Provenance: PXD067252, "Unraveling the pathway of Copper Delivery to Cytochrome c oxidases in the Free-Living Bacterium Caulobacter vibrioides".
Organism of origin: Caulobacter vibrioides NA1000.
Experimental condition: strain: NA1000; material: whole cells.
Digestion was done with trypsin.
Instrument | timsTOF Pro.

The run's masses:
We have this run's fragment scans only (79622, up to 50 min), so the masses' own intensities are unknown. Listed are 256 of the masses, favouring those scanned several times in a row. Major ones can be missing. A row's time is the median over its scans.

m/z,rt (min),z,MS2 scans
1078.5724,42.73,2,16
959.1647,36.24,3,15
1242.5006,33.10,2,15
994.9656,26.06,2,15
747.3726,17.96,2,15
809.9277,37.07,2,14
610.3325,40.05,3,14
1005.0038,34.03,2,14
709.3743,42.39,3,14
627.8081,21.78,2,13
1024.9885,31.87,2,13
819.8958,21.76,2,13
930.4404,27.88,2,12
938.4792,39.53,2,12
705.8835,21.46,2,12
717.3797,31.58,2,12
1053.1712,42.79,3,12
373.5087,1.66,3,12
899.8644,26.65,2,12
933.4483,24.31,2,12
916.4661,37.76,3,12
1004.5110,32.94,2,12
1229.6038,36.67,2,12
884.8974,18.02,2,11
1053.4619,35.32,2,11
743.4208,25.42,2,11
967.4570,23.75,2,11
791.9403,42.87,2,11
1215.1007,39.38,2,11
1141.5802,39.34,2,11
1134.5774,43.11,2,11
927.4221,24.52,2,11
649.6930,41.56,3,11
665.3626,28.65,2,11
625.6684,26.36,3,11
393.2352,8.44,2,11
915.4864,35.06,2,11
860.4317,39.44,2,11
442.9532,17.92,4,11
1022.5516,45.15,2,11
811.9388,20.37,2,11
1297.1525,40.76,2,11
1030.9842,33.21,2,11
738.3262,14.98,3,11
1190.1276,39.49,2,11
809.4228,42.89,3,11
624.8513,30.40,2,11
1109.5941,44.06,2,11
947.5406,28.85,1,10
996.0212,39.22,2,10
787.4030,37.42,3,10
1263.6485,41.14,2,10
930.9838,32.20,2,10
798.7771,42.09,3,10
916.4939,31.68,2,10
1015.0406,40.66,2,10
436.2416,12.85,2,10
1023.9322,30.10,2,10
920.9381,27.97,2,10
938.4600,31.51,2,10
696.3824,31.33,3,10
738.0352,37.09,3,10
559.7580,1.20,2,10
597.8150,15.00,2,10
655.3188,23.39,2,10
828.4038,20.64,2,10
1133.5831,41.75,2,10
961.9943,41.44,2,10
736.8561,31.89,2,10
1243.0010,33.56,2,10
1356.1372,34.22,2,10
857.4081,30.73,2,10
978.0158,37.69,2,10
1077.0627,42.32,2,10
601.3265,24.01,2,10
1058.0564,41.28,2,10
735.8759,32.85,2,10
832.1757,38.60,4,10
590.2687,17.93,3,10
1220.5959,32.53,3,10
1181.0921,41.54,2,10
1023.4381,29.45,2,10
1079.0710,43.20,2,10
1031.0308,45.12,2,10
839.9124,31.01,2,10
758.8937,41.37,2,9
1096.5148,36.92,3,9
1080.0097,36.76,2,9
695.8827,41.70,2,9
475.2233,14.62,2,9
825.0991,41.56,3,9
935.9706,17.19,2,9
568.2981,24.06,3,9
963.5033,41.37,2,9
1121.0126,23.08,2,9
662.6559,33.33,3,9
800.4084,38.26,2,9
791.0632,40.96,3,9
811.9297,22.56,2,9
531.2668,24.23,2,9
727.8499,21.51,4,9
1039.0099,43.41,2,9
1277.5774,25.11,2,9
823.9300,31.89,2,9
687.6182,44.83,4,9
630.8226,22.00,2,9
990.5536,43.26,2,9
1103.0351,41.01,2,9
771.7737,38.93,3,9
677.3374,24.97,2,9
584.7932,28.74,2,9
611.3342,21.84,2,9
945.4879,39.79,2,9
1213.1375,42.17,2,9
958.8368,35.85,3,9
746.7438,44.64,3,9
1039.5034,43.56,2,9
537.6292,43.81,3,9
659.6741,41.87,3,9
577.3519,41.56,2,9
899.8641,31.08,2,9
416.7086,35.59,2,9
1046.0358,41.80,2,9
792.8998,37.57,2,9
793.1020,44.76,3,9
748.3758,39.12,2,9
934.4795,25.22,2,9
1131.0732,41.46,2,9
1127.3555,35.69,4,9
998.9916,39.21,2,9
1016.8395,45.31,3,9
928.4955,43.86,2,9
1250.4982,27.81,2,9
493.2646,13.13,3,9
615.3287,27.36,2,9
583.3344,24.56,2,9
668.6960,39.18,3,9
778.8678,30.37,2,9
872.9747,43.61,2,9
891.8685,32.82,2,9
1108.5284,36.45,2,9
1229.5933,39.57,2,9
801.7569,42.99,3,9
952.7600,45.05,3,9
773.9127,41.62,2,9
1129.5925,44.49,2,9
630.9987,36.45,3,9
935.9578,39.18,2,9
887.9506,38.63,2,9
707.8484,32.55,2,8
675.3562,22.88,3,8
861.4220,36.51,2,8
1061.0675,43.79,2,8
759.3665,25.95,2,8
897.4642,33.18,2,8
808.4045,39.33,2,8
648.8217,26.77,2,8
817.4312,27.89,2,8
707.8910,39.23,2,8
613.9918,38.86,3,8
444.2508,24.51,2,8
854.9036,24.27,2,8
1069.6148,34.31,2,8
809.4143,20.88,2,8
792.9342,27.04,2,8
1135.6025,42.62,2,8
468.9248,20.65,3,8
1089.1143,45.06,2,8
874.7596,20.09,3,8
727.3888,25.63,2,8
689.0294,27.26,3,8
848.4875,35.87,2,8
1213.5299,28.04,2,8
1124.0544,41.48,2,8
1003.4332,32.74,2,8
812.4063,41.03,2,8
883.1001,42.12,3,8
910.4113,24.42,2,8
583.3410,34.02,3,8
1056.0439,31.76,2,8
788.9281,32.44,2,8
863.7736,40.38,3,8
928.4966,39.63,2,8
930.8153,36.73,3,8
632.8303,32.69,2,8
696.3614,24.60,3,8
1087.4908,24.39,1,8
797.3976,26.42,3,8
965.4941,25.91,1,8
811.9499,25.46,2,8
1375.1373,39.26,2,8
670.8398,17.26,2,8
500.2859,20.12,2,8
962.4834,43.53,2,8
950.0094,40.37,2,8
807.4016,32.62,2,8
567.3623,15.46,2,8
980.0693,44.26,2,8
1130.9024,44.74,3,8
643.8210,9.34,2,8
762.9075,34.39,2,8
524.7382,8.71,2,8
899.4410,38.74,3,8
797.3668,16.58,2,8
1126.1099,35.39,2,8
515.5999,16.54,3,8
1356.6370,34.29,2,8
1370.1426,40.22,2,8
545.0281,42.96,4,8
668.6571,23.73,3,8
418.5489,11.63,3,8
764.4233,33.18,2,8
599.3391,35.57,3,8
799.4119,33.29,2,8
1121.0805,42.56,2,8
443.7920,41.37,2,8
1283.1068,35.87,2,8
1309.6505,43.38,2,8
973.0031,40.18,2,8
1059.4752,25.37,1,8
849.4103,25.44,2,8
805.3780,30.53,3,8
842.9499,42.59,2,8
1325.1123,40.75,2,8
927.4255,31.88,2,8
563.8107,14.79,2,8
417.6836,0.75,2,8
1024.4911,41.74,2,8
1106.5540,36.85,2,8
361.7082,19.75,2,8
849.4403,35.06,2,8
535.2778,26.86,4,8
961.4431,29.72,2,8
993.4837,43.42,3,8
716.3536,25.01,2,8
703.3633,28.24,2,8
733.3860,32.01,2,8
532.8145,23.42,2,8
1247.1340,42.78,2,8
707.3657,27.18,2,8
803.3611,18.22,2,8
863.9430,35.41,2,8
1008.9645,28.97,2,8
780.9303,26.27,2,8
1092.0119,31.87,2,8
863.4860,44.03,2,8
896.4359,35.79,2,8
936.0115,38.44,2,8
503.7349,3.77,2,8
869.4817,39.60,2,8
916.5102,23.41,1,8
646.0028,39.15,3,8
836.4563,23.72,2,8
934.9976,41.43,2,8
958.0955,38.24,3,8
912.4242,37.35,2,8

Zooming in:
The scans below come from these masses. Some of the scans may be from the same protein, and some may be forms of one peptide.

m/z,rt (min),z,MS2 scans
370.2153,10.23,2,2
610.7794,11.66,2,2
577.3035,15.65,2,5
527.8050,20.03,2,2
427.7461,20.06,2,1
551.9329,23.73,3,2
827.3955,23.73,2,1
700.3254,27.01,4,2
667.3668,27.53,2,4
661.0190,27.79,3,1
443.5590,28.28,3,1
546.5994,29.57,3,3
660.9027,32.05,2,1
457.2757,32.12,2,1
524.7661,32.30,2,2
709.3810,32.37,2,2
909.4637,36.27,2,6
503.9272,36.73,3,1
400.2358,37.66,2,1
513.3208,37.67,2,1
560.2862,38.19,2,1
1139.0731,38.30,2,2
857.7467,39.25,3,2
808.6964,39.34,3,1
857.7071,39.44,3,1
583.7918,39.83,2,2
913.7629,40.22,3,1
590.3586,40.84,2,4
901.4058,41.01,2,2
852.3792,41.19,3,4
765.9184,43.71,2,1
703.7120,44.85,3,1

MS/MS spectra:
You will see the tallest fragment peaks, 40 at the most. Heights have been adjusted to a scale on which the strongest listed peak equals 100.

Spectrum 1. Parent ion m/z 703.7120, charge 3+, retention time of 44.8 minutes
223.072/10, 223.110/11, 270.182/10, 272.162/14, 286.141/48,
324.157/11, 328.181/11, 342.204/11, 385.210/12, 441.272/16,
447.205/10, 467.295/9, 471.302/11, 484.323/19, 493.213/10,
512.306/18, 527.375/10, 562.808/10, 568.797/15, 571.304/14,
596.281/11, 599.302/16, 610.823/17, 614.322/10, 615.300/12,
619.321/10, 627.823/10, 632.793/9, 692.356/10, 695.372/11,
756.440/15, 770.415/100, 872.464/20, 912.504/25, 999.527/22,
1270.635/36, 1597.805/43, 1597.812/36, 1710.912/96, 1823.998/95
Top candidate: DGLILDVIEAAQTPSDAKPR (confidence 90%)
Source protein: N-acetylglucosamine-6-phosphate deacetylase (CCNA_00452, A0A0H3C4P8)
Labelled peaks:
471.302 y(4)
770.415 y(7)
999.527 y(9)
571.304 y(11) 2+
1270.635 y(12)
692.356 y(13) 2+
1597.812 y(15)
1710.912 y(16)
1823.998 y(17)
912.504 y(17) 2+
286.141 b(3)
512.306 b(5)
328.181 y(6)-H2O 2+
342.204 internal ILD
385.210 internal IEAA
441.272 internal ILDV

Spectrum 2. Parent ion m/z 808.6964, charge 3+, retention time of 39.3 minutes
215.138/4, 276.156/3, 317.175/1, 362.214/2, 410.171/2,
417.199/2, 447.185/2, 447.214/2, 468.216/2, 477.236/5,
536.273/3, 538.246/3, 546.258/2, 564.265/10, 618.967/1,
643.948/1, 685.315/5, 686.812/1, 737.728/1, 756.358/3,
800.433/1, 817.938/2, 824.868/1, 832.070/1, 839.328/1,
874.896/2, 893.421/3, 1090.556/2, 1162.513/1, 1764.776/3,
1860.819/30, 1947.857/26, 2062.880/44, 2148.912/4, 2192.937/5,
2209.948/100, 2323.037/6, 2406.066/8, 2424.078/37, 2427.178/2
Top candidate: TLFDSPDFEGHEGVHAFFDEK (confidence 99%)
Source protein: Glutamate dehydrogenase/leucine dehydrogenase (CCNA_02164, A0A0H3CBC2)
Labelled peaks:
276.156 y(2)
538.246 y(4)
685.315 y(5)
756.358 y(6)
893.421 y(7)
447.214 y(7) 2+
686.812 y(12) 2+
824.868 y(14) 2+
1860.819 y(16)
1947.857 y(17)
2062.880 y(18)
2209.948 y(19)
2323.037 y(20)
215.138 b(2)
362.214 b(3)
477.236 b(4)
564.265 b(5)
2148.912 b(19)
2192.937 y(19)-NH3
546.258 b(5)-H2O
536.273 a(5)
2424.078 precursor
410.171 internal FFD
447.185 internal FDSP

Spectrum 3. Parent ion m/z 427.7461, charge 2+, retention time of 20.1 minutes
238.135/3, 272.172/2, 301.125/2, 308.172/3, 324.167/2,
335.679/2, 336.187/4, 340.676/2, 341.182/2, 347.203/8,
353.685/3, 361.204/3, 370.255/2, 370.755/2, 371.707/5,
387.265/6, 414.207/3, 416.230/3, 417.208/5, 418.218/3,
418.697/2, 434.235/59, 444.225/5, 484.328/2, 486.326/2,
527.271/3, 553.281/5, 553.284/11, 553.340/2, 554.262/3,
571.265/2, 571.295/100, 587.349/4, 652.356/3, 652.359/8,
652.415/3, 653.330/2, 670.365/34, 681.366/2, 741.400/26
Top candidate: IAVHSTAR (confidence 99%)
Source protein: Glutamate dehydrogenase/leucine dehydrogenase (CCNA_02164, A0A0H3CBC2)
Labelled peaks:
347.203 y(3)
434.235 y(4)
571.295 y(5)
670.365 y(6)
741.400 y(7)
417.208 y(4)-NH3
553.284 y(5)-H2O
554.262 y(5)-NH3
652.356 y(6)-H2O
653.330 y(6)-NH3
308.172 internal AVH
324.167 internal VHS

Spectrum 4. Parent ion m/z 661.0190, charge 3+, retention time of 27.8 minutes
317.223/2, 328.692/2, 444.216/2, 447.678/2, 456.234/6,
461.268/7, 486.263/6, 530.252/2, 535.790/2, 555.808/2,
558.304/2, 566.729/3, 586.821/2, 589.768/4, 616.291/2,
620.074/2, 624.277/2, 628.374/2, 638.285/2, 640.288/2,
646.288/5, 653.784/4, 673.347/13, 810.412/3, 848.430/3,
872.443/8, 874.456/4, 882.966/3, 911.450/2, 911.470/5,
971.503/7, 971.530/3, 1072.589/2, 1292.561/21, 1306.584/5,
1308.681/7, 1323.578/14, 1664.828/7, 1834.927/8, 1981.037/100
Top candidate: RTEGIVTDVVTHPDGSVAK (confidence 99%)
Source protein: Tryptophan halogenase superfamily protein (CCNA_01023, A0A0H3C756)
Labelled peaks:
317.223 y(3)
461.268 y(5)
673.347 y(7)
810.412 y(8)
911.450 y(9)
456.234 y(9) 2+
444.216 b(4)
328.692 b(6) 2+
872.443 b(8)
971.503 b(9)
486.263 b(9) 2+
535.790 b(10) 2+
1308.681 b(12)
1664.828 b(16)
1834.927 b(18)
1981.037 precursor

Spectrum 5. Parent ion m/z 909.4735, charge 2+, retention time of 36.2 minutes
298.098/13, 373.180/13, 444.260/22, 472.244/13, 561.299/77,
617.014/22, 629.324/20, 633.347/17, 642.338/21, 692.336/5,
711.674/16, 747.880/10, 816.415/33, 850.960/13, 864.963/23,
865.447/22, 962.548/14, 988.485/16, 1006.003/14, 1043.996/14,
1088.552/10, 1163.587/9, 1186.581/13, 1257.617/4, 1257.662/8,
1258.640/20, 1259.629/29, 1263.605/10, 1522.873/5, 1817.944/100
Top candidate: HC[Carbamidomethyl]PAPKPEAVVAPFGAVA (confidence 90%)
Source protein: Tryptophan halogenase superfamily protein (CCNA_01023, A0A0H3C756)
Labelled peaks:
561.299 y(6)
298.098 b(2)
988.485 b(9)
1186.581 b(11)
1257.662 b(12)
629.324 b(12) 2+
864.963 b(17) 2+
1817.944 precursor

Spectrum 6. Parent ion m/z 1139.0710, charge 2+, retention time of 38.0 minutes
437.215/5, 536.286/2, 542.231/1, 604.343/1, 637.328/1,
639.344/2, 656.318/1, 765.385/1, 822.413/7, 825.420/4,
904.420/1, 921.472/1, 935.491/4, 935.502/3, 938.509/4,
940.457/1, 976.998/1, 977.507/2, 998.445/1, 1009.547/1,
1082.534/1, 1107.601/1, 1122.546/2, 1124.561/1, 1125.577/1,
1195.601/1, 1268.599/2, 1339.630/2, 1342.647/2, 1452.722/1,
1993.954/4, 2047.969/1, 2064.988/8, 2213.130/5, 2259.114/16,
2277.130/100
Top candidate: VIAGGANNQLADAM[Oxidation]IGQTVFDR (confidence 99%)
Source protein: Glutamate dehydrogenase/leucine dehydrogenase (CCNA_02164, A0A0H3CBC2)
Labelled peaks:
437.215 y(3)
536.286 y(4)
637.328 y(5)
765.385 y(6)
822.413 y(7)
935.491 y(8)
1082.534 y(9)
1268.599 y(11)
1339.630 y(12)
1452.722 y(13)
940.457 y(17) 2+
1993.954 y(19)
2064.988 y(20)
825.420 b(9)
938.509 b(10)
1009.547 b(11)
1124.561 b(12)
1195.601 b(13)
1342.647 b(14)
2047.969 y(20)-NH3
921.472 b(10)-NH3
2277.130 precursor

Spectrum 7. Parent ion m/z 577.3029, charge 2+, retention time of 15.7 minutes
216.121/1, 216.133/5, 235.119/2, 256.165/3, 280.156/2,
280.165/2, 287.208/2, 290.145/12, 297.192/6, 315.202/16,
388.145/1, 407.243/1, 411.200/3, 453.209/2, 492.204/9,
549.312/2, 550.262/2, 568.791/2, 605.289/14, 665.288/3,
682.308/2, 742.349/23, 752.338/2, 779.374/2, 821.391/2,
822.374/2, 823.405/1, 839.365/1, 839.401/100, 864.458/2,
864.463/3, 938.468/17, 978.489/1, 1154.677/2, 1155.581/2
Top candidate: SKVPHLSDDR (confidence 99%)
Source protein: Histidine ammonia-lyase (hutH, B8H2S1)
Labelled peaks:
290.145 y(2)
492.204 y(4)
605.289 y(5)
742.349 y(6)
839.401 y(7)
938.468 y(8)
216.133 b(2)
315.202 b(3)
549.312 b(5)
864.458 b(8)
388.145 y(3)-NH3
821.391 y(7)-H2O
822.374 y(7)-NH3
411.200 y(7)-H2O 2+
297.192 b(3)-H2O
287.208 a(3)
568.791 precursor-NH3 2+
235.119 internal PH
453.209 internal HLSD
550.262 internal PHLSD
665.288 internal PHLSDD

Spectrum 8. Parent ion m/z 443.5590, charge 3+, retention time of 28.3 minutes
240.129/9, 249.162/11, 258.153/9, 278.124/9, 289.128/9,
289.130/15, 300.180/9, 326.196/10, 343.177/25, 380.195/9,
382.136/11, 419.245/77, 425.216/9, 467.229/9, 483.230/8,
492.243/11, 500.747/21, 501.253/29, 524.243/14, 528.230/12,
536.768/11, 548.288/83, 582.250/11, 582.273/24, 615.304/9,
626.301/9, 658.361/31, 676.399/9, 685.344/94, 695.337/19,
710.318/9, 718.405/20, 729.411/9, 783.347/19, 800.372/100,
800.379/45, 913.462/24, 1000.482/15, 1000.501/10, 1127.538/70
Top candidate: no reliable match

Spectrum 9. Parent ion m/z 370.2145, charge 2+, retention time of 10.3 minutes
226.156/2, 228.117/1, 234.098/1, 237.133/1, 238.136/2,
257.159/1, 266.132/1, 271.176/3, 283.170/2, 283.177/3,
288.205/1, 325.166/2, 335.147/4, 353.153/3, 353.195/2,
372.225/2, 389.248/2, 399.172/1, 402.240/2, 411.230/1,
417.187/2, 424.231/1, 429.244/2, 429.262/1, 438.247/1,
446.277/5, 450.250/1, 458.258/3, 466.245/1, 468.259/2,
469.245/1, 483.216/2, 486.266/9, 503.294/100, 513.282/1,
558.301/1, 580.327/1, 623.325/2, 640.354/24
Top candidate: VHGGTLR (confidence 99%)
Source protein: S-formylglutathione hydrolase (CCNA_02600, A0A0H3CB24)
Labelled peaks:
288.205 y(2)
389.248 y(3)
446.277 y(4)
503.294 y(5)
640.354 y(6)
237.133 b(2)
271.176 y(2)-NH3
372.225 y(3)-NH3
429.244 y(4)-NH3
486.266 y(5)-NH3
623.325 y(6)-NH3

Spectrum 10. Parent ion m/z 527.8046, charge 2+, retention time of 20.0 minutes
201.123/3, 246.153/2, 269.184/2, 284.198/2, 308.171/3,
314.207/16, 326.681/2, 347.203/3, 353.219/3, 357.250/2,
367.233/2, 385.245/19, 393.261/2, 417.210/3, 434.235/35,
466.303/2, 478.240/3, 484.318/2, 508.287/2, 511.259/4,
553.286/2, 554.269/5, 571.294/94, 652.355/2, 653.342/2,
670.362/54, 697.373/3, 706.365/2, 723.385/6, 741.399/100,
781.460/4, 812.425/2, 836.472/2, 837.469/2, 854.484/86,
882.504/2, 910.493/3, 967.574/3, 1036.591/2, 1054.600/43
Against scan 3, the neutral mass is about 200.12 Da heavier. Recurring here: that scan's y(3), y(4), y(5), y(6) and y(7).
Top candidate: SIIAVHSTAR (confidence 99%)
Source protein: Glutamate dehydrogenase/leucine dehydrogenase (CCNA_02164, A0A0H3CBC2)
Labelled peaks:
246.153 y(2)
347.203 y(3)
434.235 y(4)
571.294 y(5)
670.362 y(6)
741.399 y(7)
854.484 y(8)
967.574 y(9)
201.123 b(2)
314.207 b(3)
385.245 b(4)
484.318 b(5)
417.210 y(4)-NH3
553.286 y(5)-H2O
554.269 y(5)-NH3
652.355 y(6)-H2O
653.342 y(6)-NH3
326.681 y(6)-H2O 2+
723.385 y(7)-H2O
836.472 y(8)-H2O
367.233 b(4)-H2O
466.303 b(5)-H2O
357.250 a(4)
1054.600 precursor
284.198 internal IAV
308.171 internal AVH

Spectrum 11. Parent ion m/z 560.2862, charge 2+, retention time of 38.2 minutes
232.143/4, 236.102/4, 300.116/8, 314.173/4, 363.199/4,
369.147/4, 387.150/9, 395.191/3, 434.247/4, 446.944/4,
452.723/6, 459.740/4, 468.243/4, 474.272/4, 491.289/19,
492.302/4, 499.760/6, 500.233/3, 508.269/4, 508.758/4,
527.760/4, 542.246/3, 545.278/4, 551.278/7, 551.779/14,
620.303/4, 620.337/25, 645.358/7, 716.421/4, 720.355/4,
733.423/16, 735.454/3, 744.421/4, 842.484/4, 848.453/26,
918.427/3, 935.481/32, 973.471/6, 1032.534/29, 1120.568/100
Top candidate: SPSDLESTRK (confidence 99%)
Source protein: Glutamate dehydrogenase/leucine dehydrogenase (CCNA_02164, A0A0H3CBC2)
Labelled peaks:
491.289 y(4)
620.337 y(5)
733.423 y(6)
848.453 y(7)
935.481 y(8)
468.243 y(8) 2+
1032.534 y(9)
387.150 b(4)
500.233 b(5)
973.471 b(9)
474.272 y(4)-NH3
369.147 b(4)-H2O
551.278 precursor-H2O 2+
551.779 precursor-NH3 2+
542.246 internal PSDLE

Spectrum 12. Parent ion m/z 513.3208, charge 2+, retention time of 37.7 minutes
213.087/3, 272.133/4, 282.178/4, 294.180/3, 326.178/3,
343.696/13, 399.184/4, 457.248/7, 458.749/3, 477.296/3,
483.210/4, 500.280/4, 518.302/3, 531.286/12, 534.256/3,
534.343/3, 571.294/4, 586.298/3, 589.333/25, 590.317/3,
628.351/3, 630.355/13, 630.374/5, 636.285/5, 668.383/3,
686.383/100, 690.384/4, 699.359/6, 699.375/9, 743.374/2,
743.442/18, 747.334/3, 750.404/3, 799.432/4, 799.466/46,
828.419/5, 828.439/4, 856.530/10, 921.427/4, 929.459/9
Top candidate: LLLPAETLR (confidence 99%)
Source protein: Uncharacterized protein (CCNA_02986, A0A0H3CB51)
Labelled peaks:
518.302 y(4)
589.333 y(5)
686.383 y(6)
343.696 y(6) 2+
799.466 y(7)
500.280 y(4)-H2O
668.383 y(6)-H2O

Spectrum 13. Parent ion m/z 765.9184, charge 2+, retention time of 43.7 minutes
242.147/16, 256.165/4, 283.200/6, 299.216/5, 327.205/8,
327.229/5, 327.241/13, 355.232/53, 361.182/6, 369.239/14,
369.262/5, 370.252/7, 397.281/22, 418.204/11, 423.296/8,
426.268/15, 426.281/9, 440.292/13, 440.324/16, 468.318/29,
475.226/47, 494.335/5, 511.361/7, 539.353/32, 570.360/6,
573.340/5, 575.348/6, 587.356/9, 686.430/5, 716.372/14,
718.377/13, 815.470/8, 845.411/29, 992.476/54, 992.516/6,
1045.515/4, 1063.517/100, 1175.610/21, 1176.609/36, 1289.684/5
Top candidate: AAVLLAFEQLGGADR (confidence 99%)
Source protein: Acyl-CoA dehydrogenase, short-chain specific (CCNA_02564, A0A0H3CA38)
Labelled peaks:
361.182 y(3)
418.204 y(4)
475.226 y(5)
716.372 y(7)
845.411 y(8)
992.476 y(9)
1063.517 y(10)
1176.609 y(11)
1289.684 y(12)
242.147 b(3)
355.232 b(4)
468.318 b(5)
539.353 b(6)
686.430 b(7)
815.470 b(8)
1045.515 y(10)-H2O
327.241 a(4)
440.324 a(5)
511.361 a(6)
397.281 internal AVLL

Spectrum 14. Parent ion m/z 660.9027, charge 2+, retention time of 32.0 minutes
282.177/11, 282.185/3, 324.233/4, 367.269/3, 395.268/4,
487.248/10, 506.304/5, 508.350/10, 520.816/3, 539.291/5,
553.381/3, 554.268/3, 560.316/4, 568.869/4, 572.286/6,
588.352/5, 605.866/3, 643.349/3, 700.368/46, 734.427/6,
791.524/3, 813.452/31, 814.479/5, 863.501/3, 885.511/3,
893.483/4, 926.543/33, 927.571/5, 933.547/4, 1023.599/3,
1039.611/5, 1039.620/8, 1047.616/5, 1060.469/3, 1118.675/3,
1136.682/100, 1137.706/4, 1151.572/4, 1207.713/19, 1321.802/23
Top candidate: IAPLIIGRPDQK (confidence 99%)
Source protein: Transposase (CCNA_00977, A0A0H3C7V5)
Labelled peaks:
487.248 y(4)
643.349 y(5)
700.368 y(6)
813.452 y(7)
926.543 y(8)
1039.620 y(9)
1136.682 y(10)
1207.713 y(11)
282.185 b(3)
395.268 b(4)
508.350 b(5)
1118.675 y(10)-H2O
367.269 a(4)

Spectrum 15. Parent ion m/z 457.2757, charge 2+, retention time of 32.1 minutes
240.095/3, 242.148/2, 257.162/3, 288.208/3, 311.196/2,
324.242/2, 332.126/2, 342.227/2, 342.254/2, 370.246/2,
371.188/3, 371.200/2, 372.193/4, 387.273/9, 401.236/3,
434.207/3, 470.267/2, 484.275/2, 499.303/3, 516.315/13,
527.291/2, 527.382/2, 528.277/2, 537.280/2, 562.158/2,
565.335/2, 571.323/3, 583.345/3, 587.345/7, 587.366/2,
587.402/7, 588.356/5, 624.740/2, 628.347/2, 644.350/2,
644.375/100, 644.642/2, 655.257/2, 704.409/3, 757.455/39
Top candidate: GVIGAELVR (confidence 99%)
Source protein: Uncharacterized protein (CCNA_02986, A0A0H3CB51)
Labelled peaks:
387.273 y(3)
516.315 y(4)
587.345 y(5)
644.375 y(6)
757.455 y(7)
527.291 b(6)
257.162 y(2)-NH3
370.246 y(3)-NH3
242.148 internal IGA

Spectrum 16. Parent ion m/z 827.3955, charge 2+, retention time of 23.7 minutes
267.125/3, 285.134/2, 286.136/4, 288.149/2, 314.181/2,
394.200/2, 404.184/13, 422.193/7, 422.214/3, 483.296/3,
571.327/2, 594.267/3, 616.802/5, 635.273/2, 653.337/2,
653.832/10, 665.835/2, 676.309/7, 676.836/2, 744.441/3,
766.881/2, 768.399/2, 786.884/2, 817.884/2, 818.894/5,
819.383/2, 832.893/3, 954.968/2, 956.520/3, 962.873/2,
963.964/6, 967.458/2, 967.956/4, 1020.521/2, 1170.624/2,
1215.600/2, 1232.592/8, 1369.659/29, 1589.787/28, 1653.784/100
Top candidate: HFHPDM[Oxidation]EAANTLVR (confidence 90%)
Source protein: Histidine ammonia-lyase (hutH, B8H2S1)
Labelled peaks:
744.441 y(7)
1020.521 y(9)
1232.592 y(11)
616.802 y(11) 2+
1369.659 y(12)
285.134 b(2)
422.193 b(3)
956.520 y(9)-CH4SO
267.125 b(2)-H2O
404.184 b(3)-H2O
394.200 a(3)
818.894 precursor-NH3 2+
1653.784 precursor

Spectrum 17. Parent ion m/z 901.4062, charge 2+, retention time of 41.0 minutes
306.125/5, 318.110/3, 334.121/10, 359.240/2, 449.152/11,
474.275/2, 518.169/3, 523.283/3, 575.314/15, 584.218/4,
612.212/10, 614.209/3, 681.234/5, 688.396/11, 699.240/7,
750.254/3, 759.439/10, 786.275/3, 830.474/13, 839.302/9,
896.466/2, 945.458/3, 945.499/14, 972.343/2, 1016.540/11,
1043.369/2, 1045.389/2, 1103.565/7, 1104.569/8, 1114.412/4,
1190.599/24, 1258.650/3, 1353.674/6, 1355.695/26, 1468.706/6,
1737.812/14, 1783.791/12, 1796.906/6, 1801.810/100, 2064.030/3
Top candidate: M[Oxidation]WDYSSADAALTDALR (confidence 99%)
Source protein: Glutamate dehydrogenase/leucine dehydrogenase (CCNA_02164, A0A0H3CBC2)
Labelled peaks:
359.240 y(3)
474.275 y(4)
575.314 y(5)
688.396 y(6)
759.439 y(7)
830.474 y(8)
945.499 y(9)
1016.540 y(10)
1103.565 y(11)
1190.599 y(12)
1353.674 y(13)
1468.706 y(14)
334.121 b(2)
449.152 b(3)
612.212 b(4)
699.240 b(5)
786.275 b(6)
972.343 b(8)
1043.369 b(9)
1114.412 b(10)
681.234 b(5)-H2O
839.302 b(7)-H2O
306.125 a(2)
584.218 a(4)
1801.810 precursor
1104.569 y(11) isotope

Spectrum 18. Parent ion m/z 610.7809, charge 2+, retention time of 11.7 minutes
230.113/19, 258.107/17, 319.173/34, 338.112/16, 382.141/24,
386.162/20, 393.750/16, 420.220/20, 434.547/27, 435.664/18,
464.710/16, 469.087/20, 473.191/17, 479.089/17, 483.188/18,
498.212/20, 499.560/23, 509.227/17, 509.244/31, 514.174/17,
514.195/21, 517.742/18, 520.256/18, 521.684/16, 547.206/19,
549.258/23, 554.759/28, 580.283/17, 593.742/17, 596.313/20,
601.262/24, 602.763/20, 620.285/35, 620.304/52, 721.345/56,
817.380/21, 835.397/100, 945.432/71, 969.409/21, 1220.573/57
Top candidate: DAAQNTAETSGR (confidence 99%)
Source protein: Melibiose carrier protein (CCNA_03125, A0A0H3CCC3)
Labelled peaks:
319.173 y(3)
420.220 y(4)
549.258 y(5)
620.304 y(6)
721.345 y(7)
835.397 y(8)
517.742 y(10) 2+
258.107 b(3)
386.162 b(4)
601.262 b(6)
817.380 y(8)-H2O
945.432 y(9)-H2O
509.227 y(10)-NH3 2+
483.188 b(5)-NH3
230.113 a(3)

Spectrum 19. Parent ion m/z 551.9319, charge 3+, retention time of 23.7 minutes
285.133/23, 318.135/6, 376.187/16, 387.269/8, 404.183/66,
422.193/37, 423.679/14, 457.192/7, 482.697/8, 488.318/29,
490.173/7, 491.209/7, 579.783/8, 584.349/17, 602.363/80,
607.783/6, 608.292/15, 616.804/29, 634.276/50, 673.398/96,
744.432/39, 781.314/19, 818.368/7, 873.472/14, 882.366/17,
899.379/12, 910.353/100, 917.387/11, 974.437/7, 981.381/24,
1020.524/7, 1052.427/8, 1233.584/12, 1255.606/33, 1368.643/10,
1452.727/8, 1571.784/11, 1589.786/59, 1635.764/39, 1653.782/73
The same neutral mass as scan 16, at another charge and at about the same time. The peaks in common include scan 16's b(2), b(3), y(7), y(9) and y(11) 2+.
Top candidate: HFHPDM[Oxidation]EAANTLVR (confidence 99%)
Source protein: Histidine ammonia-lyase (hutH, B8H2S1)
Labelled peaks:
387.269 y(3)
488.318 y(4)
602.363 y(5)
673.398 y(6)
744.432 y(7)
873.472 y(8)
1020.524 y(9)
616.804 y(11) 2+
285.133 b(2)
422.193 b(3)
634.276 b(5)
781.314 b(6)
910.353 b(7)
981.381 b(8)
1052.427 b(9)
584.349 y(5)-H2O
608.292 y(11)-NH3 2+
1452.727 y(13)-CH4SO
404.183 b(3)-H2O
917.387 b(8)-CH4SO
1653.782 precursor

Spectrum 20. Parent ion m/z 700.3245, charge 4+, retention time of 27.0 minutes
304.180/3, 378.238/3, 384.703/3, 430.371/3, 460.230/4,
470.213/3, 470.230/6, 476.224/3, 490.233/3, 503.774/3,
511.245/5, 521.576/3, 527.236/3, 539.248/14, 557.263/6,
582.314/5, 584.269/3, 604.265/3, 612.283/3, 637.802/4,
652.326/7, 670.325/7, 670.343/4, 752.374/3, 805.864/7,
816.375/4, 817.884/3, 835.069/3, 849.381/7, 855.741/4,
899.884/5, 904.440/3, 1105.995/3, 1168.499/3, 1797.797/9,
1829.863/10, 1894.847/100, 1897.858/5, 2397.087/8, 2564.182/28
Top candidate: AYPASVDSIPTSANQEDHVSM[Oxidation]AAHGAR (confidence 90%)
Source protein: Histidine ammonia-lyase (hutH, B8H2S1)
Labelled peaks:
582.314 y(6)
816.375 y(8)
584.269 y(11) 2+
1797.797 y(17)
1894.847 y(18)
2564.182 y(25)
490.233 b(5)
904.440 b(9)

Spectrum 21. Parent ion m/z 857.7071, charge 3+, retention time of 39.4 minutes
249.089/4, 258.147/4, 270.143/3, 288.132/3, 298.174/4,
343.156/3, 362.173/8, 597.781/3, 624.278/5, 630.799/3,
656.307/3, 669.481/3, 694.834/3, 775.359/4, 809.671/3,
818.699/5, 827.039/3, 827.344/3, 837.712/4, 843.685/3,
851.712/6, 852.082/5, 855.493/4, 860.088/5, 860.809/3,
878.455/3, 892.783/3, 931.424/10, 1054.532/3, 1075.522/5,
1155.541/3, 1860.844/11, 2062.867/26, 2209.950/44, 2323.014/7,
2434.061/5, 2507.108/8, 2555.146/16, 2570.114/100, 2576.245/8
Relative to scan 2, the neutral mass is about 147.03 Da heavier. The peaks in common include that scan's y(16), y(18), y(19) and y(20). Moved by the same mass: scan 2's b(2) to 362.173 (b(3) here), b(4) to 624.278 (b(5) here).
Top candidate: M[Oxidation]TLFDSPDFEGHEGVHAFFDEK (confidence 90%)
Source protein: Glutamate dehydrogenase/leucine dehydrogenase (CCNA_02164, A0A0H3CBC2)
Labelled peaks:
343.156 y(5) 2+
1860.844 y(16)
2062.867 y(18)
2209.950 y(19)
2323.014 y(20)
249.089 b(2)
362.173 b(3)
624.278 b(5)
258.147 y(2)-H2O
298.174 b(3)-CH4SO
851.712 precursor-H2O 3+

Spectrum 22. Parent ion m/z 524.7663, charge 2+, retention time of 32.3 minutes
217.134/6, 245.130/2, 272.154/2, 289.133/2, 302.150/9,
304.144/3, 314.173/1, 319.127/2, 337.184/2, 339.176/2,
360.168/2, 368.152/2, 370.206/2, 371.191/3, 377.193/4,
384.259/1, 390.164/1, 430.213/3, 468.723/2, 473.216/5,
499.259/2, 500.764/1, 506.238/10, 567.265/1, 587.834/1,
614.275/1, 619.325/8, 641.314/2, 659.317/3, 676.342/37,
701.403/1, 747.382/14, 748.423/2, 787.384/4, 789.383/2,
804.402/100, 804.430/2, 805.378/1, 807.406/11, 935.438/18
Top candidate: LMGAGLEAMR (confidence 99%)
Source protein: Uncharacterized protein (CCNA_02986, A0A0H3CB51)
Labelled peaks:
377.193 y(3)
506.238 y(4)
619.325 y(5)
676.342 y(6)
747.382 y(7)
804.402 y(8)
935.438 y(9)
245.130 b(2)
302.150 b(3)
430.213 b(5)
289.133 y(2)-NH3
360.168 y(3)-NH3
659.317 y(6)-NH3
787.384 y(8)-NH3
217.134 a(2)
371.191 internal AGLE

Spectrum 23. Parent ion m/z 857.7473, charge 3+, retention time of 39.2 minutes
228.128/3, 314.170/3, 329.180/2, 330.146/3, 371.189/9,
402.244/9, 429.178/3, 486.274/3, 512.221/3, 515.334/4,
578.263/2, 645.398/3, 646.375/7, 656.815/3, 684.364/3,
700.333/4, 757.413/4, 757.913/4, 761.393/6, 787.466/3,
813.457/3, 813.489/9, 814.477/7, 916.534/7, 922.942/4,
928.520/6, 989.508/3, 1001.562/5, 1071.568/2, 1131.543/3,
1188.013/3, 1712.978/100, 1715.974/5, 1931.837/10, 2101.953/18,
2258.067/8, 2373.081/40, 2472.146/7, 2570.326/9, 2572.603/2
Top candidate: VVDGVC[Carbamidomethyl]VDDHGTLAGSDLDMIGAVR (confidence 90%)
Source protein: N-acetylglucosamine-6-phosphate deacetylase (CCNA_00452, A0A0H3C4P8)
Labelled peaks:
402.244 y(4)
515.334 y(5)
646.375 y(6)
761.393 y(7)
989.508 y(9)
2101.953 y(20)
2258.067 y(22)
2373.081 y(23)
2472.146 y(24)
314.170 b(3)
371.189 b(4)
329.180 internal LAGS

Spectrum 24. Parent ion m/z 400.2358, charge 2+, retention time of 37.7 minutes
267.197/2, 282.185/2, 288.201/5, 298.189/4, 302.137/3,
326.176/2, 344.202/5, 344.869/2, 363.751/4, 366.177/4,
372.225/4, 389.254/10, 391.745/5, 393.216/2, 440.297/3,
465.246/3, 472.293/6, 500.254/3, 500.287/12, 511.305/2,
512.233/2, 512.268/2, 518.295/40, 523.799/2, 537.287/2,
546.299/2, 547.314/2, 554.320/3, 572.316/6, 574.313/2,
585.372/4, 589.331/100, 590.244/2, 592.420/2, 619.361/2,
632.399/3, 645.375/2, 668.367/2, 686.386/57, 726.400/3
Against scan 12, this peptide measures about 226.17 Da lighter. The peaks in common include scan 12's y(4), y(5) and y(6).
Top candidate: LPAETLR (confidence 99%)
Source protein: Uncharacterized protein (CCNA_02986, A0A0H3CB51)
Labelled peaks:
288.201 y(2)
389.254 y(3)
518.295 y(4)
589.331 y(5)
686.386 y(6)
282.185 b(3)
512.268 b(5)
372.225 y(3)-NH3
500.287 y(4)-H2O
668.367 y(6)-H2O
393.216 b(4)-H2O
302.137 internal AET

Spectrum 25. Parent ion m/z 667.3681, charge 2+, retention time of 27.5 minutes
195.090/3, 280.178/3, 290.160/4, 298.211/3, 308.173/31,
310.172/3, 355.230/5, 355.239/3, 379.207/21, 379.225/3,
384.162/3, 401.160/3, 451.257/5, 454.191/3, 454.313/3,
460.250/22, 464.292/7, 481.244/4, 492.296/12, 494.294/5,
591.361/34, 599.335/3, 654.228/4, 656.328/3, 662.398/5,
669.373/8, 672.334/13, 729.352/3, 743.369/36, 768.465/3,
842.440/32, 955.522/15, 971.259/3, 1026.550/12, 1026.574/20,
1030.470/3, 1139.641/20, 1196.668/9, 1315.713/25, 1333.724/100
Top candidate: HGIAIVAPDTSPR (confidence 99%)
Source protein: S-formylglutathione hydrolase (CCNA_02600, A0A0H3CB24)
Labelled peaks:
460.250 y(4)
672.334 y(6)
743.369 y(7)
842.440 y(8)
955.522 y(9)
1026.550 y(10)
1139.641 y(11)
1196.668 y(12)
195.090 b(2)
308.173 b(3)
379.207 b(4)
492.296 b(5)
591.361 b(6)
662.398 b(7)
290.160 b(3)-H2O
280.178 a(3)
1333.724 precursor
298.211 internal IAI

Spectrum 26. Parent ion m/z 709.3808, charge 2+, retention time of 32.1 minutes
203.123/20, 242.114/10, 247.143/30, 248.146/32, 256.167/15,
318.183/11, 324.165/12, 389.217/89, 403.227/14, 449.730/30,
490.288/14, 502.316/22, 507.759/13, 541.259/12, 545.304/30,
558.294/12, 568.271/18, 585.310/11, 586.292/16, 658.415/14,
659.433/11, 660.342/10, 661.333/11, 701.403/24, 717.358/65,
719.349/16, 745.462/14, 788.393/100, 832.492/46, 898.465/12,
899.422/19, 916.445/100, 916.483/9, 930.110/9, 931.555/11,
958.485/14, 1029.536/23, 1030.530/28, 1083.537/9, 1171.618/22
Top candidate: FVAAIQAGDAEAVR (confidence 90%)
Source protein: SnoaL-like domain protein (CCNA_02392, A0A0H3CBY9)
Labelled peaks:
545.304 y(5)
660.342 y(6)
717.358 y(7)
788.393 y(8)
916.445 y(9)
1029.536 y(10)
1171.618 y(12)
247.143 b(2)
318.183 b(3)
389.217 b(4)
701.403 b(7)
899.422 y(9)-NH3
449.730 y(9)-H2O 2+
1083.537 y(11)-NH3
256.167 internal AAI

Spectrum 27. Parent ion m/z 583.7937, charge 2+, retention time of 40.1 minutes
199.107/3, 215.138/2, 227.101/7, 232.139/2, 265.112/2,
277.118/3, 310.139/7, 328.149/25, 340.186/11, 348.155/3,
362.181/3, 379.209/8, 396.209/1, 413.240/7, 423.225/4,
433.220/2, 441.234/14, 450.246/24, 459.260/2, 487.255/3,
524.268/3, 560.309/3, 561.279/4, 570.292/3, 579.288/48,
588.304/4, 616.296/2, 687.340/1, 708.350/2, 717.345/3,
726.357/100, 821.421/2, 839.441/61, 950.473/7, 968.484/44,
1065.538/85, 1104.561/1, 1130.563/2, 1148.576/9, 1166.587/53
Top candidate: TPELFEAFGR (confidence 99%)
Source protein: Glutamate dehydrogenase/leucine dehydrogenase (CCNA_02164, A0A0H3CBC2)
Labelled peaks:
232.139 y(2)
379.209 y(3)
450.246 y(4)
579.288 y(5)
726.357 y(6)
839.441 y(7)
968.484 y(8)
1065.538 y(9)
199.107 b(2)
328.149 b(3)
441.234 b(4)
588.304 b(5)
717.345 b(6)
362.181 y(3)-NH3
433.220 y(4)-NH3
561.279 y(5)-H2O
708.350 y(6)-H2O
950.473 y(8)-H2O
524.268 y(9)-H2O 2+
310.139 b(3)-H2O
423.225 b(4)-H2O
570.292 b(5)-H2O
413.240 a(4)
560.309 a(5)
1166.587 precursor
227.101 internal PE
277.118 internal FE
340.186 internal PEL
348.155 internal FEA
487.255 internal PELF
616.296 internal PELFE

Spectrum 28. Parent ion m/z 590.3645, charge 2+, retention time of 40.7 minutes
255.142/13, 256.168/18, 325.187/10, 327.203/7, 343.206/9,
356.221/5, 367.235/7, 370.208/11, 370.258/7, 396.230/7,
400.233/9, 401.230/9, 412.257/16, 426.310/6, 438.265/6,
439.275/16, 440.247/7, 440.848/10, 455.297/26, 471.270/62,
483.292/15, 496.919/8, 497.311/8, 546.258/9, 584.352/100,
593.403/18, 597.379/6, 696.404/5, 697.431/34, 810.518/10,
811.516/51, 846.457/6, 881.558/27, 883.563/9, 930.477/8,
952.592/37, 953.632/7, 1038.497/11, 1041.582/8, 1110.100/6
Top candidate: GAVAALLLAGAPR (confidence 99%)
Source protein: Shikimate dehydrogenase (NADP(+)) (aroE, B8GWW0)
Labelled peaks:
343.206 y(3)
400.233 y(4)
471.270 y(5)
584.352 y(6)
697.431 y(7)
810.518 y(8)
881.558 y(9)
952.592 y(10)
370.208 b(5)
483.292 b(6)
255.142 y(2)-NH3
455.297 a(6)

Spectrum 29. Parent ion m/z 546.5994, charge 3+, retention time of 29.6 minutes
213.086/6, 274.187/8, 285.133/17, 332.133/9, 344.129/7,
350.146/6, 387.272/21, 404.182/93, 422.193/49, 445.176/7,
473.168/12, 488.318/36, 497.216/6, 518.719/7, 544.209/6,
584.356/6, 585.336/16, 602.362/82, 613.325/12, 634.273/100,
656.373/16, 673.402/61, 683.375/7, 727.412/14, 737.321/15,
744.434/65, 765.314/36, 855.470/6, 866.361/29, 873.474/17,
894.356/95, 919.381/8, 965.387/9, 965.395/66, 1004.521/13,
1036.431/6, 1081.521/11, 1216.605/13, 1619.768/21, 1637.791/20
Relative to scan 19, this peptide measures about 16.00 Da lighter. Shared peaks include scan 19's b(3), b(5), y(3), y(4), y(5), y(6), y(7) and y(8). Moved by the same mass: that scan's b(6) to 765.314, b(7) to 894.356, b(8) to 965.395, b(9) to 1036.431, y(9) to 1004.521.
Top candidate: HFHPDMEAANTLVR (confidence 99%)
Source protein: Histidine ammonia-lyase (hutH, B8H2S1)
Labelled peaks:
274.187 y(2)
387.272 y(3)
488.318 y(4)
602.362 y(5)
673.402 y(6)
744.434 y(7)
873.474 y(8)
1004.521 y(9)
1216.605 y(11)
285.133 b(2)
422.193 b(3)
634.273 b(5)
765.314 b(6)
894.356 b(7)
965.395 b(8)
1036.431 b(9)
518.719 b(9) 2+
584.356 y(5)-H2O
585.336 y(5)-NH3
656.373 y(6)-NH3
727.412 y(7)-NH3
855.470 y(8)-H2O
404.182 b(3)-H2O
737.321 a(6)
866.361 a(7)
1637.791 precursor
213.086 internal PD
344.129 internal PDM
350.146 internal HPD
473.168 internal PDME
497.216 internal FHPD
544.209 internal PDMEA

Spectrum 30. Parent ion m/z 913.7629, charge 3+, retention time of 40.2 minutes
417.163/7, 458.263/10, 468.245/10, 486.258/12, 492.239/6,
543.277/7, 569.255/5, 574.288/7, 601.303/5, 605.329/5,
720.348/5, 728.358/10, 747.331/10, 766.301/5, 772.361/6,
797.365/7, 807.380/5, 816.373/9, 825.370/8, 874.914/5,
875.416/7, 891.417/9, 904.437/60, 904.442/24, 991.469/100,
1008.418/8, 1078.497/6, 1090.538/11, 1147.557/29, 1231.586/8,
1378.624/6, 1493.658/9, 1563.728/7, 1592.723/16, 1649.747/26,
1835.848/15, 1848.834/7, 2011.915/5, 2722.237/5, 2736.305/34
Top candidate: AVDSLGGQYWTAEDVGVSPSDLESTR (confidence 99%)
Source protein: Glutamate dehydrogenase/leucine dehydrogenase (CCNA_02164, A0A0H3CBC2)
Labelled peaks:
492.239 y(4)
605.329 y(5)
720.348 y(6)
807.380 y(7)
904.437 y(8)
991.469 y(9)
1090.538 y(10)
1147.557 y(11)
574.288 y(11) 2+
1848.834 y(17)
2011.915 y(18)
486.258 b(5)
543.277 b(6)
728.358 b(8)
891.417 b(9)
1378.624 b(13)
1493.658 b(14)
1592.723 b(15)
1649.747 b(16)
1835.848 b(18)
772.361 y(15)-H2O 2+
468.245 b(5)-H2O
1231.586 b(12)-H2O
458.263 a(5)
417.163 internal TAED

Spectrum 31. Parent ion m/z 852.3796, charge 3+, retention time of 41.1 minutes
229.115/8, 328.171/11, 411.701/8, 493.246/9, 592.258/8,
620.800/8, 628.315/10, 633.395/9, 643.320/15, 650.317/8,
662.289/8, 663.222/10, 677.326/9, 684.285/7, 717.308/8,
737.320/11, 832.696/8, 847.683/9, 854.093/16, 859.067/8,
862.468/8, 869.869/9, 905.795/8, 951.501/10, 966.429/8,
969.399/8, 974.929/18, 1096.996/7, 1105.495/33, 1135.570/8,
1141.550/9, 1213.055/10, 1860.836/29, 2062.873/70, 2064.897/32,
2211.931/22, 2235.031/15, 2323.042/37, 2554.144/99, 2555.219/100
Relative to scan 21, this peptide measures about 15.98 Da lighter. Recurring here: scan 21's y(16), y(18) and y(20).
Top candidate: MTLFDSPDFEGHEGVHAFFDEK (confidence 60%)
Source protein: Glutamate dehydrogenase/leucine dehydrogenase (CCNA_02164, A0A0H3CBC2), if the peptide is right
Labelled peaks:
1860.836 y(16)
2062.873 y(18)
1105.495 y(19) 2+
737.320 y(19) 3+
2323.042 y(20)
493.246 b(4)
328.171 b(3)-H2O

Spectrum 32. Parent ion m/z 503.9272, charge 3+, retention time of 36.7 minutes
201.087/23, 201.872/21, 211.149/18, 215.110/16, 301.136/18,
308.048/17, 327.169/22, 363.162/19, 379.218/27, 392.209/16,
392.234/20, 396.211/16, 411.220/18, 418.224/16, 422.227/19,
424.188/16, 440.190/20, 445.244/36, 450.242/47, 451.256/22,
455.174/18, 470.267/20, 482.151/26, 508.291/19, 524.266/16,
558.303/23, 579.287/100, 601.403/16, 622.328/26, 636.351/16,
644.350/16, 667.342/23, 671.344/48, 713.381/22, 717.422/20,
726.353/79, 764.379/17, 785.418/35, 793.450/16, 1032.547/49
Compared with scan 27, this peptide measures about 343.19 Da heavier. Shared peaks include that scan's y(4), y(5) and y(6). Shifted by that mass: that scan's b(3) to 671.344 (b(6) here).
Top candidate: SQKTPELFEAFGR (confidence 90%)
Source protein: Glutamate dehydrogenase/leucine dehydrogenase (CCNA_02164, A0A0H3CBC2)
Labelled peaks:
450.242 y(4)
579.287 y(5)
726.353 y(6)
445.244 b(4)
671.344 b(6)
411.220 y(7)-H2O 2+
524.266 y(9)-H2O 2+
327.169 b(3)-NH3

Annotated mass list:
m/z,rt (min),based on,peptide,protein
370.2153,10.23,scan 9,VHGGTLR,S-formylglutathione hydrolase (A0A0H3CB24)
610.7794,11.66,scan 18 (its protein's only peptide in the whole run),DAAQNTAETSGR,Melibiose carrier protein (A0A0H3CCC3) (rests on one peptide)
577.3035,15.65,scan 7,SKVPHLSDDR,hutH
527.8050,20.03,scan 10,SIIAVHSTAR,Glutamate dehydrogenase/leucine dehydrogenase (A0A0H3CBC2)
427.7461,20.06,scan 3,IAVHSTAR,Glutamate dehydrogenase/leucine dehydrogenase (A0A0H3CBC2)
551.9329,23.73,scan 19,HFHPDM[Oxidation]EAANTLVR,hutH
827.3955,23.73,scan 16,HFHPDM[Oxidation]EAANTLVR,hutH
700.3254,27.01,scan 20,AYPASVDSIPTSANQEDHVSM[Oxidation]AAHGAR,hutH
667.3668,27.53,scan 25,HGIAIVAPDTSPR,S-formylglutathione hydrolase (A0A0H3CB24)
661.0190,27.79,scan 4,RTEGIVTDVVTHPDGSVAK,Tryptophan halogenase superfamily protein (A0A0H3C756)
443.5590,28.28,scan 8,unknown,-
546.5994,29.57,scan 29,HFHPDMEAANTLVR,hutH
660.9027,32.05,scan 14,IAPLIIGRPDQK,Transposase (A0A0H3C7V5)
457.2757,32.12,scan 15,GVIGAELVR,Uncharacterized protein (A0A0H3CB51)
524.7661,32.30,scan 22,LMGAGLEAMR,Uncharacterized protein (A0A0H3CB51)
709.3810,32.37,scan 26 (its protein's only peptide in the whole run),FVAAIQAGDAEAVR,SnoaL-like domain protein (A0A0H3CBY9) (rests on one peptide)
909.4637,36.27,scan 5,HC[Carbamidomethyl]PAPKPEAVVAPFGAVA,Tryptophan halogenase superfamily protein (A0A0H3C756)
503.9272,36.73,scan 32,SQKTPELFEAFGR,Glutamate dehydrogenase/leucine dehydrogenase (A0A0H3CBC2)
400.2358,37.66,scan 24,LPAETLR,Uncharacterized protein (A0A0H3CB51)
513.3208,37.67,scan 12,LLLPAETLR,Uncharacterized protein (A0A0H3CB51)
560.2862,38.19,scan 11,SPSDLESTRK,Glutamate dehydrogenase/leucine dehydrogenase (A0A0H3CBC2)
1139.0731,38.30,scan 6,VIAGGANNQLADAM[Oxidation]IGQTVFDR,Glutamate dehydrogenase/leucine dehydrogenase (A0A0H3CBC2)
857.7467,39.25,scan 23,VVDGVC[Carbamidomethyl]VDDHGTLAGSDLDMIGAVR,N-acetylglucosamine-6-phosphate deacetylase (A0A0H3C4P8)
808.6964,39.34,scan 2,TLFDSPDFEGHEGVHAFFDEK,Glutamate dehydrogenase/leucine dehydrogenase (A0A0H3CBC2)
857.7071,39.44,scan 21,M[Oxidation]TLFDSPDFEGHEGVHAFFDEK,Glutamate dehydrogenase/leucine dehydrogenase (A0A0H3CBC2)
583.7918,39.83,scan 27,TPELFEAFGR,Glutamate dehydrogenase/leucine dehydrogenase (A0A0H3CBC2)
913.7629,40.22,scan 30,AVDSLGGQYWTAEDVGVSPSDLESTR,Glutamate dehydrogenase/leucine dehydrogenase (A0A0H3CBC2)
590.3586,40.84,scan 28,GAVAALLLAGAPR,aroE
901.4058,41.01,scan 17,M[Oxidation]WDYSSADAALTDALR,Glutamate dehydrogenase/leucine dehydrogenase (A0A0H3CBC2)
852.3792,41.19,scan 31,MTLFDSPDFEGHEGVHAFFDEK (uncertain),"Glutamate dehydrogenase/leucine dehydrogenase (A0A0H3CBC2), if the peptide is right"
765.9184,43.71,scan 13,AAVLLAFEQLGGADR,"Acyl-CoA dehydrogenase, short-chain specific (A0A0H3CA38)"
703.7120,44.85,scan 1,DGLILDVIEAAQTPSDAKPR,N-acetylglucosamine-6-phosphate deacetylase (A0A0H3C4P8)

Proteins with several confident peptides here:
- Scans 1 and 23: 2 peptides of N-acetylglucosamine-6-phosphate deacetylase (CCNA_00452, A0A0H3C4P8). These scans cover residues 26-45 and 293-317 of its 378 residues.
- Scans 2, 3, 6, 10, 11, 17, 21, 27, 30 and 32: 10 peptides of Glutamate dehydrogenase/leucine dehydrogenase (CCNA_02164, A0A0H3CBC2). These scans cover residues 1-22, 27-36, 45-60, 89-128 and 254-275 of its 353 residues. Scan 31 may belong here too.
- Scans 4 and 5: 2 peptides of Tryptophan halogenase superfamily protein (CCNA_01023, A0A0H3C756). These scans cover residues 185-203 and 499-516 of its 516 residues.
- Scans 7, 16, 19, 20 and 29: 3 peptides of Histidine ammonia-lyase (hutH, B8H2S1). These scans cover residues 403-429 and 474-497 of its 513 residues.
- Scans 9 and 25: 2 peptides of S-formylglutathione hydrolase (CCNA_02600, A0A0H3CB24). These scans cover residues 11-17 and 72-84 of its 277 residues.
- Scans 12, 15, 22 and 24: 4 peptides of Uncharacterized protein (CCNA_02986, A0A0H3CB51). These scans cover residues 132-140, 589-597 and 624-633 of its 639 residues.